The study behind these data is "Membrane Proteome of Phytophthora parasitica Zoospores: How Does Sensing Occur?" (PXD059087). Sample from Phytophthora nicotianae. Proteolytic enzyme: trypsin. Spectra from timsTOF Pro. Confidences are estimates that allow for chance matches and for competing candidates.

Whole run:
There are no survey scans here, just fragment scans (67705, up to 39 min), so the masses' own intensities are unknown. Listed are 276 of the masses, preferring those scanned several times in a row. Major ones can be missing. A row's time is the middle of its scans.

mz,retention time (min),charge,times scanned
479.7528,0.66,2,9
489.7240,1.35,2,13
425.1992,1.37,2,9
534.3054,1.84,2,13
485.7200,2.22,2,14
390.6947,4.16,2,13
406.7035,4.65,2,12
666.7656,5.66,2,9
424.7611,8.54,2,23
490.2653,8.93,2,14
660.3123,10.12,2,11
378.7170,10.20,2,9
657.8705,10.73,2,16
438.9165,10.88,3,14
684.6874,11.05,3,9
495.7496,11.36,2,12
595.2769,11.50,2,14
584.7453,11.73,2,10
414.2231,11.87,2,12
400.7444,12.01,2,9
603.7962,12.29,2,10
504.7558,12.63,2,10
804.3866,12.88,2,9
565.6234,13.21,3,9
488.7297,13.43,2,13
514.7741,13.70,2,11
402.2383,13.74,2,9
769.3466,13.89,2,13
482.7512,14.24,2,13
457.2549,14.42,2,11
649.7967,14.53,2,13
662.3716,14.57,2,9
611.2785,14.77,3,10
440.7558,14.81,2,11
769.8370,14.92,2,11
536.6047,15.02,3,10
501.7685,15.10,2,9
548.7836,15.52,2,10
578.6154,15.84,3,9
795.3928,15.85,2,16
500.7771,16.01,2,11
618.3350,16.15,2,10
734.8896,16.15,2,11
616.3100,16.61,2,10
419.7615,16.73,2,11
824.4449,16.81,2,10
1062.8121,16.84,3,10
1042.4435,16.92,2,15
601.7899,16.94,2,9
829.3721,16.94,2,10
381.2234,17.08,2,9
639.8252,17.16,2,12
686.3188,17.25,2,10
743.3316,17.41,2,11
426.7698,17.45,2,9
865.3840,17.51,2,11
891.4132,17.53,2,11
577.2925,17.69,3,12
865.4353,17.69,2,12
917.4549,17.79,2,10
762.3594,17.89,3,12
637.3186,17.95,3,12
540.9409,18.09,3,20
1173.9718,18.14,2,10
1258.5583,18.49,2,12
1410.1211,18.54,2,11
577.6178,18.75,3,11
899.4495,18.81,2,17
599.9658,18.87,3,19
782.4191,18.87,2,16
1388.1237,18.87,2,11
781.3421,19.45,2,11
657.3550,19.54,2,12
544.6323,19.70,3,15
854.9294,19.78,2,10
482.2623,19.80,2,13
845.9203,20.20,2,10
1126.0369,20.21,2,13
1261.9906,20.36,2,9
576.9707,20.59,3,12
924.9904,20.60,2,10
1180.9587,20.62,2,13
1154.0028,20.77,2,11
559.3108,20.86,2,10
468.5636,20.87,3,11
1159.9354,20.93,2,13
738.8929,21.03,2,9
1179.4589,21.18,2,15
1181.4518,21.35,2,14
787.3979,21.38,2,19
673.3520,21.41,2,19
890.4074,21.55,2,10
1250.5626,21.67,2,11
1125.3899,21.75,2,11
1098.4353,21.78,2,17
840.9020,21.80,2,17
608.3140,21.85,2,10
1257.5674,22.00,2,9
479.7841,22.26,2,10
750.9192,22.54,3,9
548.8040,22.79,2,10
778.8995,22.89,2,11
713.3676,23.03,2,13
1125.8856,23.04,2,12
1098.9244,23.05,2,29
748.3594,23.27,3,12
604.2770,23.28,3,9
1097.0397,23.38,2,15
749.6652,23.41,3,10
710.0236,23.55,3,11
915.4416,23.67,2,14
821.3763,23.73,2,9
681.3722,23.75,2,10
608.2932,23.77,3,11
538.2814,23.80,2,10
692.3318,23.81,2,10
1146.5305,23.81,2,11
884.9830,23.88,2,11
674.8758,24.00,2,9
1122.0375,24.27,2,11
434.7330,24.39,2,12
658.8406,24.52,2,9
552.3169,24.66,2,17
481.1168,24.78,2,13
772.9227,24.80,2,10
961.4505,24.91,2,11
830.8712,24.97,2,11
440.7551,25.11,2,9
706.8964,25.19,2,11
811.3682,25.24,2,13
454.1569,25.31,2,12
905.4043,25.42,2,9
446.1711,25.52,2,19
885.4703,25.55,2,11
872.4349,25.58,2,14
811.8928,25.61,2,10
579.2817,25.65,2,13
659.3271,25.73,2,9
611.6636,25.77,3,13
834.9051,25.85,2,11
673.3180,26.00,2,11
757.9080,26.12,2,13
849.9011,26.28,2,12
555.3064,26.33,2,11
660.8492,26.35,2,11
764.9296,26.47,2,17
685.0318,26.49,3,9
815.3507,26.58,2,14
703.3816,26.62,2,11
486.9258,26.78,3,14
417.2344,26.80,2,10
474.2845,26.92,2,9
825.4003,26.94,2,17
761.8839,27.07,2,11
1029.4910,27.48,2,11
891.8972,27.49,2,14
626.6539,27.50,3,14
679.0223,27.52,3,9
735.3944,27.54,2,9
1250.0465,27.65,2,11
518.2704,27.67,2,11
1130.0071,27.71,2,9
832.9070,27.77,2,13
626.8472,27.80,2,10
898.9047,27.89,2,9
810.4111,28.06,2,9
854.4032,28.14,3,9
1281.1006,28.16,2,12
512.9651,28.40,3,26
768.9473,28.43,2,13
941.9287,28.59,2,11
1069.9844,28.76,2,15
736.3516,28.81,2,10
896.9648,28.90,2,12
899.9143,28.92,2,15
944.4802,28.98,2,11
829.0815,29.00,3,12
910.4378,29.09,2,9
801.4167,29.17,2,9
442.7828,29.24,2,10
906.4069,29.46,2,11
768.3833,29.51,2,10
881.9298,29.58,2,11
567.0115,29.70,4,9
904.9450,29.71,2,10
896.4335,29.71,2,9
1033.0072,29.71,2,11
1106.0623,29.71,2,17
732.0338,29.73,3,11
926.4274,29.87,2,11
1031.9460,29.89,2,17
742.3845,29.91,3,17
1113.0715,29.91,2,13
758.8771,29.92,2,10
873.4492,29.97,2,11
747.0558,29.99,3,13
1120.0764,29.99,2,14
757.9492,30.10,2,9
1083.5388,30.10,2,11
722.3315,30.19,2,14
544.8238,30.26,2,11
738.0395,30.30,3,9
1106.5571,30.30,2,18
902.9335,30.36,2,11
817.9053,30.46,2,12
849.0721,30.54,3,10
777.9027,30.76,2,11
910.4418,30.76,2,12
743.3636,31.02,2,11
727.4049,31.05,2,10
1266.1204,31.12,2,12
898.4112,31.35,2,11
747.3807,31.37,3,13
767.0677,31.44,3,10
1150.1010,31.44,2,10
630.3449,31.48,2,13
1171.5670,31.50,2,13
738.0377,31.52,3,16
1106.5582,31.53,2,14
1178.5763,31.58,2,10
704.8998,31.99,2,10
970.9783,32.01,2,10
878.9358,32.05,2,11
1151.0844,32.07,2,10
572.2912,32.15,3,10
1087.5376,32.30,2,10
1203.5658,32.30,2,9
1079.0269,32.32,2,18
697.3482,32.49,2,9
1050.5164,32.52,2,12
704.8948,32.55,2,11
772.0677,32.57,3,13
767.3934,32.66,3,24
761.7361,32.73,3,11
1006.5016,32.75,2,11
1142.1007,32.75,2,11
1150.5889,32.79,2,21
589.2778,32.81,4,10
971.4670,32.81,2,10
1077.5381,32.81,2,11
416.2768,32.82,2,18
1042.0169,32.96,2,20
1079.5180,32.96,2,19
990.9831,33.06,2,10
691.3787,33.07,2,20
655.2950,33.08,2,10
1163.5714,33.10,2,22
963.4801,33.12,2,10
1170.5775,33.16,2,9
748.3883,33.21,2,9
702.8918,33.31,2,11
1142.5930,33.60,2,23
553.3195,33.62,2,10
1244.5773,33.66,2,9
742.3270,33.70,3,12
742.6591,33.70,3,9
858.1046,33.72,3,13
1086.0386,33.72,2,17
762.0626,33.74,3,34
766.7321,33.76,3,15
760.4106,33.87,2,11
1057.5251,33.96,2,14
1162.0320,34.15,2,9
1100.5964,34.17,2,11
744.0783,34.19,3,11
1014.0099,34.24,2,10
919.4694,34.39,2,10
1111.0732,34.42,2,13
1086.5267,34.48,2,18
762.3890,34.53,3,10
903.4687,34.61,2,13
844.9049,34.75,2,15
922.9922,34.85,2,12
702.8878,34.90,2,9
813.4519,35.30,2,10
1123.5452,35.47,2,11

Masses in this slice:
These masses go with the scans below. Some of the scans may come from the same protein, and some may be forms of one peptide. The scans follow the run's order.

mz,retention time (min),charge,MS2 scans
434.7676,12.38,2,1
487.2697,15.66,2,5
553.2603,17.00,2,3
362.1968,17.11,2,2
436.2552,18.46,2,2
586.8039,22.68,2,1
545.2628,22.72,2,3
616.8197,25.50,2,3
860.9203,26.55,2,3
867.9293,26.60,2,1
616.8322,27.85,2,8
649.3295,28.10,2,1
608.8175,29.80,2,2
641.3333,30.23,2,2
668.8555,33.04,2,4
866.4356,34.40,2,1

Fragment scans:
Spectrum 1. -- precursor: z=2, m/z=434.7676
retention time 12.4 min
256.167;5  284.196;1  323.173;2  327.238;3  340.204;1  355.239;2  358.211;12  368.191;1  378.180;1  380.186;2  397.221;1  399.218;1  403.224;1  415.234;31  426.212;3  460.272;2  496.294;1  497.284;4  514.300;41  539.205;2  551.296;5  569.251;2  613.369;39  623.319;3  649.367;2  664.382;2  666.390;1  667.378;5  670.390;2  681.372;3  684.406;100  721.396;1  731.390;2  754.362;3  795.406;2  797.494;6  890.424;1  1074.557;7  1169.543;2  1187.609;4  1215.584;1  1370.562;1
Annotation: 256.167: b3+, 284.196: int. LAV, 355.239: b4+, 358.211: y3+, 397.221: y4-H2O+, 415.234: y4+, 497.284: y5-NH3+, 514.300: y5+, 613.369: y6+, 667.378: y7-NH3+, 684.406: y7+, 797.494: y8+
What it could be:
  ALAVVGPNK	confident

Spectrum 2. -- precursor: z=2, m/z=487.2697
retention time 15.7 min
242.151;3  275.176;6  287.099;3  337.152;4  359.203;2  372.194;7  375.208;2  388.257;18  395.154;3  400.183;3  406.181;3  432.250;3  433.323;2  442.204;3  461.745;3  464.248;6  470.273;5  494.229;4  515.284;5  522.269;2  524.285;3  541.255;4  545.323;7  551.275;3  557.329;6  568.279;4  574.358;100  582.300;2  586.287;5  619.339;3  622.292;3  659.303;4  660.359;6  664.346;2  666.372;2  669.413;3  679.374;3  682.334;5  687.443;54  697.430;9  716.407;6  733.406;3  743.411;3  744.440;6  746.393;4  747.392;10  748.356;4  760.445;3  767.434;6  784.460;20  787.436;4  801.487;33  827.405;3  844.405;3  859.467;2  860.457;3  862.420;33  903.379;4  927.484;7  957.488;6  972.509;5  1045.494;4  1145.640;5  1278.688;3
Annotation: 242.151: int. LQ, 275.176: y2+, 287.099: b3+, 388.257: y3+, 400.183: b4+, 557.329: y5-NH3+, 568.279: b6-H2O+, 574.358: y5+, 586.287: b6+, 687.443: y6+, 784.460: y7-NH3+, 801.487: y7+
What it could be:
  GDNLSVLQK	confident

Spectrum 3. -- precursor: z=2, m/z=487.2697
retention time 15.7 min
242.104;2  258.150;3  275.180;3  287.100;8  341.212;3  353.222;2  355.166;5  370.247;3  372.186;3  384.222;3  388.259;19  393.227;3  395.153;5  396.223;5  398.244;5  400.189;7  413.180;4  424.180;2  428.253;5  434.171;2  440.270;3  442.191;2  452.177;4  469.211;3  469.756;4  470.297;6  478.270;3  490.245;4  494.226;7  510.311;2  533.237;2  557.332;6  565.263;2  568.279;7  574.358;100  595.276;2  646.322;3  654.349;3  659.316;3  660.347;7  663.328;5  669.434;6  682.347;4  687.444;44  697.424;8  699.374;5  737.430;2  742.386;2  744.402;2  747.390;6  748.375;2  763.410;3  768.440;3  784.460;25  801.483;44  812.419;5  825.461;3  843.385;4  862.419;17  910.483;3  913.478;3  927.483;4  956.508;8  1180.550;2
The same precursor as scan 2 and at about the same time. Shared peaks include that scan's b3+, b4+, y3+, y5+, y6+ and y7+.
Annotation: 258.150: y2-NH3+, 287.100: b3+, 370.247: y3-H2O+, 388.259: y3+, 400.189: b4+, 428.253: int. SVLQ, 469.211: b5-H2O+, 470.297: y4-NH3+, 478.270: precursor-H2O++, 557.332: y5-NH3+, 568.279: b6-H2O+, 574.358: y5+, 669.434: y6-H2O+, 682.347: b7-NH3+, 687.444: y6+, 699.374: b7+, 784.460: y7-NH3+, 801.483: y7+
What it could be:
  GDNLSVLQK	confident

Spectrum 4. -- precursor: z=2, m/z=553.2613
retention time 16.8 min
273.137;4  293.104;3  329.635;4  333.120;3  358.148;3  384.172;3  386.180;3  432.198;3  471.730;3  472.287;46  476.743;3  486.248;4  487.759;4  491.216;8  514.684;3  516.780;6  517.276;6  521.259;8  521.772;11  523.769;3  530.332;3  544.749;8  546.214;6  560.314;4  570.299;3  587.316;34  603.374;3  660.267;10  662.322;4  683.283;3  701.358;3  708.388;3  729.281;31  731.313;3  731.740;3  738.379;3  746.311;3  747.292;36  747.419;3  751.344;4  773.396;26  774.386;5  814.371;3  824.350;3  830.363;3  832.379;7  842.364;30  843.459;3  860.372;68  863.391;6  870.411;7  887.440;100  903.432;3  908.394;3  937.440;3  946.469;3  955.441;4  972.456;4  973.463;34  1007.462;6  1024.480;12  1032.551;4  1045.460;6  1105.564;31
Annotation: 333.120: b3+, 472.287: y4+, 521.259: precursor-CH4SO++, 544.749: precursor-NH3++, 570.299: y5-NH3+, 587.316: y5+, 773.396: y6+, 830.363: b7+, 870.411: y7-NH3+, 887.440: y7+
What it could be:
  AM(ox)NWDPVTR	confident

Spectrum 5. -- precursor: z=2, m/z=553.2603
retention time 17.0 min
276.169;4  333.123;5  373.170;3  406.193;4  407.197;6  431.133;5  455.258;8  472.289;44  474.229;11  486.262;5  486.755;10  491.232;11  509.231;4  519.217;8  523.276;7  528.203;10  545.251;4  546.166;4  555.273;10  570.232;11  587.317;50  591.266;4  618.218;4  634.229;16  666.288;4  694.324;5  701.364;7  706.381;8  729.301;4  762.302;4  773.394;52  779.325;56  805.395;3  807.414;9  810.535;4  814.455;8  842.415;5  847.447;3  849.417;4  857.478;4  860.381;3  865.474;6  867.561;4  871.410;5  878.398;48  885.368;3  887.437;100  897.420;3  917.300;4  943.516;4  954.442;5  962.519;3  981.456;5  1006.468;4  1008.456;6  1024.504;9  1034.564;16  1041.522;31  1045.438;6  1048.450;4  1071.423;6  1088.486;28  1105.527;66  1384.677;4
The same precursor as scan 4 and at about the same time. The peaks in common include that scan's b3+, y4+, y5+, y6+ and y7+.
Annotation: 276.169: y2+, 333.123: b3+, 455.258: y4-NH3+, 472.289: y4+, 509.231: y8-NH3++, 570.232: b5-CH4SO+, 587.317: y5+, 634.229: b5+, 773.394: y6+, 887.437: y7+
What it could be:
  AM(ox)NWDPVTR	confident

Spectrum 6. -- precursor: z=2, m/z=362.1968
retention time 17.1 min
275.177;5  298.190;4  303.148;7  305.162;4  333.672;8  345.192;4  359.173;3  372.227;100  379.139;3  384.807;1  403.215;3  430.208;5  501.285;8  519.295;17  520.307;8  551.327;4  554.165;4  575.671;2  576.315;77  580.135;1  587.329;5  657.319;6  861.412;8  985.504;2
Annotation: 372.227: y4+, 519.295: y5+, 576.315: y6+
What it could be:
  FGFPAGK	probable

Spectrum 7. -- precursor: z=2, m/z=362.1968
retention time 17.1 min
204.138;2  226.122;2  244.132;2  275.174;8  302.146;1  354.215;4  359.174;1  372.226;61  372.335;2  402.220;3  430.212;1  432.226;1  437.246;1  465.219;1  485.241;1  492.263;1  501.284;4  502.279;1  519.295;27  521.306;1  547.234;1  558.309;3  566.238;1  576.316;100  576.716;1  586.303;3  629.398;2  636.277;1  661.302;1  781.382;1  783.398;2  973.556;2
Same precursor as scan 6 and at about the same time. The peaks in common include that scan's y4+, y5+ and y6+.
Annotation: 204.138: y2+, 226.122: int. PAG, 275.174: y3+, 354.215: y4-H2O+, 372.226: y4+, 519.295: y5+, 576.316: y6+
What it could be:
  FGFPAGK	confident

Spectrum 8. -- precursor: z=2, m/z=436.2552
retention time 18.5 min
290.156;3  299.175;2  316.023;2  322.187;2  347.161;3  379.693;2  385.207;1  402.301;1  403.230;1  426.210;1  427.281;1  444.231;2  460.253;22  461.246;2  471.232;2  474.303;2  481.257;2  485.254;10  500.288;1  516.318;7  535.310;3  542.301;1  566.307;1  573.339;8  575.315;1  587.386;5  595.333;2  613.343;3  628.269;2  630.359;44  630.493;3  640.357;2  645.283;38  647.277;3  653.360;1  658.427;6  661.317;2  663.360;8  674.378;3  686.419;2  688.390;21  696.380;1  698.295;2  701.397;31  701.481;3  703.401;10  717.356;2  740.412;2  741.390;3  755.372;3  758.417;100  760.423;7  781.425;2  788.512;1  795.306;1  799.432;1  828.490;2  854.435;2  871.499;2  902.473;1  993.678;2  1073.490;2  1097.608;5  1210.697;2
Annotation: 299.175: b4+, 460.253: y4+, 573.339: y5+, 630.359: y6+, 701.397: y7+, 740.412: y8-H2O+, 741.390: y8-NH3+, 758.417: y8+, 871.499: precursor+
What it could be:
  LGAGLIDGR	confident

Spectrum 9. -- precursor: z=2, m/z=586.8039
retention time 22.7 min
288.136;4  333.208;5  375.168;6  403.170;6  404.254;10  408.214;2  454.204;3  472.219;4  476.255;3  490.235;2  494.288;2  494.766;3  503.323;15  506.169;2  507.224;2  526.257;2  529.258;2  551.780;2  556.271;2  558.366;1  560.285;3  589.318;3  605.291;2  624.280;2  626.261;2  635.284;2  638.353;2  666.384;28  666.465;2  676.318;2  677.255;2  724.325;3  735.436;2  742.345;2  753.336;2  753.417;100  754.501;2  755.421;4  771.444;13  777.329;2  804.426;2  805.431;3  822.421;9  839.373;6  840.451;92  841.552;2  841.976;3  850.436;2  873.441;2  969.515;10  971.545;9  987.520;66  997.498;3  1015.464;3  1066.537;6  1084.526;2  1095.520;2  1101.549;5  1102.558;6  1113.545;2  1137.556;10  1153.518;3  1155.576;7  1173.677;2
Annotation: 403.170: b4-NH3+, 404.254: y4+, 503.323: y5+, 507.224: b5+, 666.384: y6+, 753.417: y7+, 840.451: y8+, 969.515: y9-H2O+, 987.520: y9+, 1084.526: y10-NH3+, 1101.549: y10+, 1102.558: y10+ iso1
What it could be:
  ANFSSYVASVK	confident

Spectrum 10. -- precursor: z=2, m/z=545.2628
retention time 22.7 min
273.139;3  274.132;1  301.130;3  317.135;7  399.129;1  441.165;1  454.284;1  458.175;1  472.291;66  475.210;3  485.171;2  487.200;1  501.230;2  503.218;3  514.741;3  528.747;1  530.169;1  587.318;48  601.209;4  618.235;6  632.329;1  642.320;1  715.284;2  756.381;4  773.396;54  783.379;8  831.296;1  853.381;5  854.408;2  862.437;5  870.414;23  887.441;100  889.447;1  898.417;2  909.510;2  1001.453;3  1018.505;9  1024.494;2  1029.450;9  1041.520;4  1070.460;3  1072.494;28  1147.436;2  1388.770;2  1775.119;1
Relative to scan 5, this peptide measures about 16.00 Da lighter. Shared peaks include scan 5's y4+, y5+, y6+ and y7+. Moved by the same mass: that scan's b5+ to 618.235.
Annotation: 301.130: int. NW, 454.284: y4-H2O+, 472.291: y4+, 501.230: y8-NH3++, 587.318: y5+, 601.209: b5-NH3+, 618.235: b5+, 715.284: b6+, 773.396: y6+, 870.414: y7-NH3+, 887.441: y7+, 1001.453: y8-NH3+
What it could be:
  AMNWDPVTR	confident

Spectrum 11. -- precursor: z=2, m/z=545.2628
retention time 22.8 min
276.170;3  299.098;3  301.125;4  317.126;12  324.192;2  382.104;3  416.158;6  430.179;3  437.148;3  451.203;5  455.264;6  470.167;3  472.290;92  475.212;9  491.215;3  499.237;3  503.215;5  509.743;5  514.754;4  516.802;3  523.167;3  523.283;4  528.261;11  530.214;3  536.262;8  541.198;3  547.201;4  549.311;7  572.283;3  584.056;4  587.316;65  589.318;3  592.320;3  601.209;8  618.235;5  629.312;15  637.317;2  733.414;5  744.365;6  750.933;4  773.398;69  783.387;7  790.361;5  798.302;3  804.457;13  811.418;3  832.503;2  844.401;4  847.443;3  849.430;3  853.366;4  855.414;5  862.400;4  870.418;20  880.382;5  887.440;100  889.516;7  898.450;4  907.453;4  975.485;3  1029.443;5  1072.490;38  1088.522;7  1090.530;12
Same precursor as scan 10 and at about the same time. The peaks in common include that scan's b5+, y4+, y5+, y6+ and y7+.
Annotation: 276.170: y2+, 317.126: b3+, 416.158: int. NWD, 455.264: y4-NH3+, 472.290: y4+, 475.212: a4+, 503.215: b4+, 509.743: y8++, 536.262: precursor-H2O++, 547.201: int. MNWD, 587.316: y5+, 601.209: b5-NH3+, 618.235: b5+, 773.398: y6+, 870.418: y7-NH3+, 887.440: y7+
What it could be:
  AMNWDPVTR	confident

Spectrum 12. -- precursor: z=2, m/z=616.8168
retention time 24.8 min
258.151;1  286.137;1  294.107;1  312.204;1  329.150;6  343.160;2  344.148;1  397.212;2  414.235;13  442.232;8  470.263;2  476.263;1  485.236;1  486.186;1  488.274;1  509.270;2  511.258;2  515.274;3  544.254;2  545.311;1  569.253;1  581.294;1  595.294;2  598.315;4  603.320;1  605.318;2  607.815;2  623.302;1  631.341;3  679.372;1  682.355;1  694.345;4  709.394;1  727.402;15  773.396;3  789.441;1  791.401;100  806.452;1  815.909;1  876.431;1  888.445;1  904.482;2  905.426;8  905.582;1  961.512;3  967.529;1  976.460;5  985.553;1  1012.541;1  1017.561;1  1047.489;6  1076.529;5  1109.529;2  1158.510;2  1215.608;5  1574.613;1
Annotation: 329.150: b4+, 397.212: int. PALD, 414.235: a5+, 442.232: b5+, 607.815: precursor-H2O++, 623.302: y5+, 694.345: y6+, 727.402: y7-CH4SO+, 773.396: y7-H2O+, 791.401: y7+, 904.482: y8+, 961.512: y9+, 1012.541: y10-CH4SO+, 1076.529: y10+
What it could be:
  GVDGIPALDM(ox)TK	confident

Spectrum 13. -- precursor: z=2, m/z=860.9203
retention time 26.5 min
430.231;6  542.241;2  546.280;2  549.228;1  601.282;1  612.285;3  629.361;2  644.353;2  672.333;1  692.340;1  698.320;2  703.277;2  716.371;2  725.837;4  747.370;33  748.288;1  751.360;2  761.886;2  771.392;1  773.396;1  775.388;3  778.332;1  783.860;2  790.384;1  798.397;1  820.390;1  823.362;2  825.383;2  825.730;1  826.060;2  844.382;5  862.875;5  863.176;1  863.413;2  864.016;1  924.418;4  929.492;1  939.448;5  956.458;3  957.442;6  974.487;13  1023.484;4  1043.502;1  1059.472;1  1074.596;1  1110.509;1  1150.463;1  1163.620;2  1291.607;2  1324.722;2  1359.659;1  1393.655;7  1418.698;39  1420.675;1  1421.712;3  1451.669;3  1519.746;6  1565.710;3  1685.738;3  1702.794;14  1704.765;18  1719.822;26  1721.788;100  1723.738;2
Annotation: 430.231: y4+, 747.370: y7+, 748.288: b7+, 751.360: y14-H2O++, 956.458: b9-H2O+, 957.442: b9-NH3+, 1074.596: y10+, 1110.509: b11-H2O+, 1291.607: b12+, 1418.698: y13+, 1519.746: y14+
What it could be:
  SNTPC(cam)STLLPGYPADK	probable

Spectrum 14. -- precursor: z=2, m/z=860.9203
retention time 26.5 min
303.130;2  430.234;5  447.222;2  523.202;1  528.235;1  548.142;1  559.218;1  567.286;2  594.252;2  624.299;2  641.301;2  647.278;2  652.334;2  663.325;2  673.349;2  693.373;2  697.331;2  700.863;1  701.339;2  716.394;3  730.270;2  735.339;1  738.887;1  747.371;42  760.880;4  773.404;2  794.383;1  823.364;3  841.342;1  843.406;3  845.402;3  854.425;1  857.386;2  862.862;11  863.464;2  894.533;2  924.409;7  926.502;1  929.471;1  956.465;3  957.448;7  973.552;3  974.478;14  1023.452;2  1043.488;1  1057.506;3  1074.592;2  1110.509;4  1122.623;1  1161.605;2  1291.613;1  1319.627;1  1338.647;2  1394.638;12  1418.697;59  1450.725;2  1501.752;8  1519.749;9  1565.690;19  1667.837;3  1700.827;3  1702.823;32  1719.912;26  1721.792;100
The same precursor as scan 13 and at about the same time. Shared peaks include that scan's b12+, y4+, y7+, y10+, y13+ and y14+.
Annotation: 303.130: b3+, 430.234: y4+, 652.334: y12-H2O++, 700.863: y13-H2O++, 701.339: y13-NH3++, 730.270: b7-H2O+, 747.371: y7+, 956.465: b9-H2O+, 957.448: b9-NH3+, 973.552: y9+, 974.478: b9+, 1074.592: y10+, 1110.509: b11-H2O+, 1161.605: y11+, 1291.613: b12+, 1418.697: y13+, 1501.752: y14-H2O+, 1519.749: y14+
What it could be:
  SNTPC(cam)STLLPGYPADK	probable

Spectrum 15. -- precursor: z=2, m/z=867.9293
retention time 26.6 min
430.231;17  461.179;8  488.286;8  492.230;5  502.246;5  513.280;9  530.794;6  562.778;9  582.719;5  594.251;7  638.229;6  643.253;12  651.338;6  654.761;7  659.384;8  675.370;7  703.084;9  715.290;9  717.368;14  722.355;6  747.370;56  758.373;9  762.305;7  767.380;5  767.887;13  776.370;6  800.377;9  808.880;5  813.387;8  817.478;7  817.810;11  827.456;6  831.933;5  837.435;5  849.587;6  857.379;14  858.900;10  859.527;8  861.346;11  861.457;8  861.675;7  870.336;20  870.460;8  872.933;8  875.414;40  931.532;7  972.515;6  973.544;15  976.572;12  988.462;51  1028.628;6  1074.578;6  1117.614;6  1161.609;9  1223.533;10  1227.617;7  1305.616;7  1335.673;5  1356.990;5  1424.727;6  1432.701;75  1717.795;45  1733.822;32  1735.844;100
Against scan 13, this peptide measures about 14.02 Da heavier. Recurring here: that scan's y4+, y7+ and y10+. Moved by the same mass: that scan's b7+ to 762.305, b12+ to 1305.616, y13+ to 1432.701.
Annotation: 430.231: y4+, 643.253: b6-H2O+, 747.370: y7+, 758.373: y14-H2O++, 762.305: b7+, 767.380: y14++, 857.379: b8-H2O+, 858.900: precursor-H2O++, 973.544: y9+, 988.462: b9+, 1074.578: y10+, 1161.609: y11+, 1305.616: b12+, 1335.673: y12+, 1432.701: y13+
What it could be:
  SNTPC(pam)STLLPGYPADK	probable

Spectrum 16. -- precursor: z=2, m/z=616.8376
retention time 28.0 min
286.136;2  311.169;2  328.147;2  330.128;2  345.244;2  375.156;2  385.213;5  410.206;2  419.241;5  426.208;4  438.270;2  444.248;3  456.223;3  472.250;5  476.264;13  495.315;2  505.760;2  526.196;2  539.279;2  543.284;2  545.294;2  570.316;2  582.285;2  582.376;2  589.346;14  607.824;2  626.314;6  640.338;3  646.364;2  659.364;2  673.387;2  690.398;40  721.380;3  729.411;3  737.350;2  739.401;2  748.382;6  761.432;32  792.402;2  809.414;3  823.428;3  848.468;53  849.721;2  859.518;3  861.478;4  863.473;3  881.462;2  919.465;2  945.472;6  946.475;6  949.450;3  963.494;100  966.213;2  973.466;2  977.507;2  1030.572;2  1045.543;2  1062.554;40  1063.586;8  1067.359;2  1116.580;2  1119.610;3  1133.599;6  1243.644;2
Annotation: 375.156: int. DSAT, 385.213: b4+, 419.241: y3+, 476.264: y4+, 543.284: b6+, 589.346: y5+, 607.824: precursor-H2O++, 626.314: b7-H2O+, 690.398: y6+, 739.401: b8-H2O+, 761.432: y7+, 848.468: y8+, 945.472: y9-H2O+, 946.475: y9-NH3+, 963.494: y9+, 1045.543: y10-NH3+, 1062.554: y10+, 1116.580: y11-NH3+, 1133.599: y11+
What it could be:
  VAVDSATLGFPR	confident

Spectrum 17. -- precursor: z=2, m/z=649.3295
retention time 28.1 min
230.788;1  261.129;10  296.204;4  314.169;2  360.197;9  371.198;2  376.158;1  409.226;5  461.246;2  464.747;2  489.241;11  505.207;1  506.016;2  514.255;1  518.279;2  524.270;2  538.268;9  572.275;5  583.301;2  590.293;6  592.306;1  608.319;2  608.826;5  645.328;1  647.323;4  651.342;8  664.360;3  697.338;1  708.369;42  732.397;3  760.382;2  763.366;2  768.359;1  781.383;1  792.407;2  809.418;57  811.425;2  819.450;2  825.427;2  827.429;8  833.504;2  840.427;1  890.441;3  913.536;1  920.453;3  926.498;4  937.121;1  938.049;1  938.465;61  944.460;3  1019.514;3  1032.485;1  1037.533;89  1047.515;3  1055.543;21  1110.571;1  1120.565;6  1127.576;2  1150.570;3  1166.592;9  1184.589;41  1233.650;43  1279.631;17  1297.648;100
Annotation: 261.129: b2+, 360.197: b3+, 376.158: int. M(ox)VE, 409.226: y3+, 461.246: a4+, 489.241: b4+, 538.268: y4+, 572.275: b5-H2O+, 590.293: b5+, 647.323: b6+, 651.342: y5+, 708.369: y6+, 732.397: a7+, 760.382: b7+, 792.407: y7-NH3+, 809.418: y7+, 920.453: y8-H2O+, 938.465: y8+, 1019.514: y9-H2O+, 1037.533: y9+, 1120.565: y10-CH4SO+, 1184.589: y10+, 1297.648: precursor+
What it could be:
  LM(ox)VETGLESFR	confident

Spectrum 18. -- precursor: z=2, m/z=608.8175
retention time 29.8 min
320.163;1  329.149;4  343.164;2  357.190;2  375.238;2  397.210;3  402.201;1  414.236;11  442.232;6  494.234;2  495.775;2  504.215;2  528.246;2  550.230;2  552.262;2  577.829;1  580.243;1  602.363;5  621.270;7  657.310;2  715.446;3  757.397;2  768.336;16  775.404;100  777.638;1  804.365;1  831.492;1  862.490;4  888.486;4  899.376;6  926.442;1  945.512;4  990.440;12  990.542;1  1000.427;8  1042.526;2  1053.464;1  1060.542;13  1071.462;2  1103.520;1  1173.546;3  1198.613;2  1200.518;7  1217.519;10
Relative to scan 12, the neutral mass is about 16.00 Da lighter. Shared peaks include scan 12's b4+ and b5+. Moved by the same mass: that scan's y7+ to 775.404, y8+ to 888.486, y9+ to 945.512, y10+ to 1060.542.
Annotation: 329.149: b4+, 397.210: int. PALD, 414.236: a5+, 442.232: b5+, 494.234: y4+, 757.397: y7-H2O+, 775.404: y7+, 888.486: y8+, 945.512: y9+, 1042.526: y10-H2O+, 1060.542: y10+
What it could be:
  GVDGIPALDMTK	probable
Further peaks fit a co-eluting peptide: FATMFAEMDR (2+), giving 320.163: b3+, 550.230: y4+, 621.270: y5+, 768.336: y6+, 899.376: y7+, 1000.427: y8+, 1071.462: y9+

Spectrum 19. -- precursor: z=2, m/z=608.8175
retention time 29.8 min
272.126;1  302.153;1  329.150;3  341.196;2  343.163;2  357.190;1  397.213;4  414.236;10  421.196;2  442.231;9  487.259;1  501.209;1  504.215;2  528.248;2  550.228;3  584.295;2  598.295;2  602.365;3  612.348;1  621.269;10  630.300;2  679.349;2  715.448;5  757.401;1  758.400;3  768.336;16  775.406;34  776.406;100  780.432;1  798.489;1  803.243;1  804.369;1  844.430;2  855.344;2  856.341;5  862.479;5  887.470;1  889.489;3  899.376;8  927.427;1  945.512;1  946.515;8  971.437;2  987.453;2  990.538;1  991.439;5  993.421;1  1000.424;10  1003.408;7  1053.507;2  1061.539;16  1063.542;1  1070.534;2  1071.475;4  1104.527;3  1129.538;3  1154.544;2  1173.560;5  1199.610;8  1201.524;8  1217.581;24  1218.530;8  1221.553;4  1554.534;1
The same precursor as scan 18 and at about the same time. Shared peaks include that scan's b4+, b5+, y7+ and y9+.
Annotation: 272.126: b3+, 329.150: b4+, 414.236: a5+, 442.231: b5+, 757.401: y7-H2O+, 775.406: y7+, 945.512: y9+, 1070.534: b11+
What it could be:
  GVDGIPALDMTK	probable
Further peaks fit a co-eluting peptide: FATMFAEMDR (2+), giving 621.269: y5+, 768.336: y6+, 899.376: y7+, 1000.424: y8+

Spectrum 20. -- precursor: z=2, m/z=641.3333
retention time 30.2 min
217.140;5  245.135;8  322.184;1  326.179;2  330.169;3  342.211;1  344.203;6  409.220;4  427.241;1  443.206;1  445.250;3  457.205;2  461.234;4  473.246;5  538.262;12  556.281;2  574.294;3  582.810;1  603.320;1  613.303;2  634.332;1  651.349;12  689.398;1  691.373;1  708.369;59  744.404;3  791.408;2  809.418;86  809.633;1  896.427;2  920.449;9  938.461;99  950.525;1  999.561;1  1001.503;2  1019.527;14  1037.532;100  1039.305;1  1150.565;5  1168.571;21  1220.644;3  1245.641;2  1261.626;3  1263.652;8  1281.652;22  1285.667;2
Compared with scan 17, this peptide measures about 15.99 Da lighter. The peaks in common include scan 17's y3+, y4+, y5+, y6+, y7+, y8+ and y9+. Shifted by that mass: scan 17's b2+ to 245.135, b3+ to 344.203, b4+ to 473.246, b5+ to 574.294, b7+ to 744.404.
Annotation: 217.140: a2+, 245.135: b2+, 322.184: y2+, 326.179: y5++, 330.169: int. VET, 344.203: b3+, 409.220: y3+, 445.250: a4+, 473.246: b4+, 538.262: y4+, 556.281: b5-H2O+, 574.294: b5+, 613.303: b6-H2O+, 634.332: y5-NH3+, 651.349: y5+, 708.369: y6+, 744.404: b7+, 791.408: y7-H2O+, 809.418: y7+, 920.449: y8-H2O+, 938.461: y8+, 1019.527: y9-H2O+, 1037.532: y9+, 1150.565: y10-H2O+, 1168.571: y10+, 1281.652: precursor+
What it could be:
  LMVETGLESFR	confident

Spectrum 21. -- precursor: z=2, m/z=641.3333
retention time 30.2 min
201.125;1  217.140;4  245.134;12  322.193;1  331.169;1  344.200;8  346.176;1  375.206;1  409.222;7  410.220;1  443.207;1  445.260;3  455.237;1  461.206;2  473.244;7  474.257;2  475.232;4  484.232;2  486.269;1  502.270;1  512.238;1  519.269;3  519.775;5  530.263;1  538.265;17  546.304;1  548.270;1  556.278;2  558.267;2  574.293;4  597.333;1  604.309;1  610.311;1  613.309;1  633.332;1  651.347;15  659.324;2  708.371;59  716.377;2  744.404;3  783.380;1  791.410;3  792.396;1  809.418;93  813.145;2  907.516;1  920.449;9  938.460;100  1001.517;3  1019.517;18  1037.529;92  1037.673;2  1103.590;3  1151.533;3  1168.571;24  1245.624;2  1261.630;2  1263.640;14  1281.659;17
The same precursor as scan 20 and at about the same time. The peaks in common include scan 20's y3+, y4+, y5+, y6+, y7+, y8+, y9+ and y10+.
Annotation: 217.140: a2+, 245.134: b2+, 322.193: y2+, 344.200: b3+, 346.176: y6-NH3++, 409.222: y3+, 455.237: b4-H2O+, 461.206: int. MVET, 473.244: b4+, 519.269: y9++, 538.265: y4+, 556.278: b5-H2O+, 574.293: b5+, 613.309: b6-H2O+, 633.332: y5-H2O+, 651.347: y5+, 708.371: y6+, 744.404: b7+, 791.410: y7-H2O+, 792.396: y7-NH3+, 809.418: y7+, 920.449: y8-H2O+, 938.460: y8+, 1019.517: y9-H2O+, 1037.529: y9+, 1151.533: y10-NH3+, 1168.571: y10+, 1281.659: precursor+
What it could be:
  LMVETGLESFR	confident

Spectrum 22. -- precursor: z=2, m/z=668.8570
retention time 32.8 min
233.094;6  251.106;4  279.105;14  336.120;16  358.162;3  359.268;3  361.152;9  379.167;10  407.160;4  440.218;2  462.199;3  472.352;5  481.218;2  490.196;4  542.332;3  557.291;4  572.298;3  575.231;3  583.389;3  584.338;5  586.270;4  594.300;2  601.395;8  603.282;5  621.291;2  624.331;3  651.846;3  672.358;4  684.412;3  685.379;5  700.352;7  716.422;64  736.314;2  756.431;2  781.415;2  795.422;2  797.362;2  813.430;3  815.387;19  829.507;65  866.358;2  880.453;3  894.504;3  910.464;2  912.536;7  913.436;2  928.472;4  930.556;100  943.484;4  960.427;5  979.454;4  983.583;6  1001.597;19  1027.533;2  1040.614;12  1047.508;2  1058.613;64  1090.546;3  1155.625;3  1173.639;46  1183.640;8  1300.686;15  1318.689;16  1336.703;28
Annotation: 251.106: a2+, 336.120: b3+, 358.162: int. LDE, 359.268: y3+, 407.160: b4+, 472.352: y4+, 490.196: b5-H2O+, 583.389: y5-H2O+, 601.395: y5+, 603.282: b6-H2O+, 621.291: b6+, 716.422: y6+, 736.314: b7+, 829.507: y7+, 912.536: y8-H2O+, 930.556: y8+, 960.427: b9-H2O+, 983.583: y9-H2O+, 1001.597: y9+, 1040.614: y10-H2O+, 1058.613: y10+, 1155.625: y11-H2O+, 1173.639: y11+, 1336.703: precursor+
What it could be:
  YDGATLDELLVK	confident

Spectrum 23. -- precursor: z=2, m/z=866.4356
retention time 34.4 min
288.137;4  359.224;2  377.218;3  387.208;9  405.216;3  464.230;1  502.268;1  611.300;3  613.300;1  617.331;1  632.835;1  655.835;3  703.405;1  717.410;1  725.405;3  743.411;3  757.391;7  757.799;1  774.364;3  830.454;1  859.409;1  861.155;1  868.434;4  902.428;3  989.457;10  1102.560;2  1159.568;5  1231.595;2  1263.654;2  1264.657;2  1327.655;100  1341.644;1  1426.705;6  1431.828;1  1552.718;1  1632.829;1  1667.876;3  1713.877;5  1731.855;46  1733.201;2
Annotation: 288.137: b3-H2O+, 377.218: a4+, 387.208: b4-H2O+, 405.216: b4+, 464.230: y4+, 502.268: b5+, 611.300: y5+, 725.405: b8-H2O+, 743.411: b8+, 757.391: y14++, 774.364: y6+, 830.454: b9+, 902.428: y7+, 989.457: y8+, 1102.560: y9+, 1159.568: y10+, 1263.654: y12-CH4SO+, 1264.657: y12-CH4SO+ iso1, 1327.655: y12+, 1426.705: y13+, 1731.855: precursor+
What it could be:
  FASVPAGLSQYFAM(ox)AR	confident

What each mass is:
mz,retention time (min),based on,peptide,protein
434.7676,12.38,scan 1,ALAVVGPNK,5-methyltetrahydropteroyltriglutamate--homocysteine S-methyltransferase (W2H6F3)
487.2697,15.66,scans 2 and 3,GDNLSVLQK,5-methyltetrahydropteroyltriglutamate--homocysteine S-methyltransferase (W2H6F3)
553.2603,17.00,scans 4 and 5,AM(ox)NWDPVTR,Beta-glucosidase 32 (A0A0W8DZW4)
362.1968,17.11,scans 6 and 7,FGFPAGK,5-methyltetrahydropteroyltriglutamate--homocysteine S-methyltransferase (W2H6F3)
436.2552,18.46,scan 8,LGAGLIDGR,5-methyltetrahydropteroyltriglutamate--homocysteine S-methyltransferase (W2H6F3)
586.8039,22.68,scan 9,ANFSSYVASVK,5-methyltetrahydropteroyltriglutamate--homocysteine S-methyltransferase (W2H6F3)
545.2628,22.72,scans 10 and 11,AMNWDPVTR,Beta-glucosidase 32 (A0A0W8DZW4)
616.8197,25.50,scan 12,GVDGIPALDM(ox)TK,5-methyltetrahydropteroyltriglutamate--homocysteine S-methyltransferase (W2H6F3)
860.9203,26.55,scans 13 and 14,SNTPC(cam)STLLPGYPADK,Beta-glucosidase 32 (A0A0W8DZW4)
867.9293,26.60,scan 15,SNTPC(pam)STLLPGYPADK,Beta-glucosidase 32 (A0A0W8DZW4)
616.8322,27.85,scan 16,VAVDSATLGFPR,5-methyltetrahydropteroyltriglutamate--homocysteine S-methyltransferase (W2H6F3)
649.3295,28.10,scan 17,LM(ox)VETGLESFR,Beta-glucosidase 32 (A0A0W8DZW4)
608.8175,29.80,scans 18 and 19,GVDGIPALDMTK,5-methyltetrahydropteroyltriglutamate--homocysteine S-methyltransferase (W2H6F3)
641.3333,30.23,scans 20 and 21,LMVETGLESFR,Beta-glucosidase 32 (A0A0W8DZW4)
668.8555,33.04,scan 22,YDGATLDELLVK,5-methyltetrahydropteroyltriglutamate--homocysteine S-methyltransferase (W2H6F3)
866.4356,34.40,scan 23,FASVPAGLSQYFAM(ox)AR,5-methyltetrahydropteroyltriglutamate--homocysteine S-methyltransferase (W2H6F3)

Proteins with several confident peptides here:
- Scans 1, 2, 3, 6, 7, 8, 9, 12, 16, 18, 19, 22 and 23: 9 peptides of 5-methyltetrahydropteroyltriglutamate--homocysteine S-methyltransferase (L915_05555, W2H6F3). These scans cover residues 2-13, 85-112, 133-143, 145-153, 170-181, 272-287 and 289-297 of its 767 residues.
- Scans 4, 5, 10, 11, 13, 14, 15, 17, 20 and 21: 3 peptides of Beta-glucosidase 32 (AM587_10010617, A0A0W8DZW4). These scans cover residues 87-97, 105-113 and 342-357 of its 571 residues.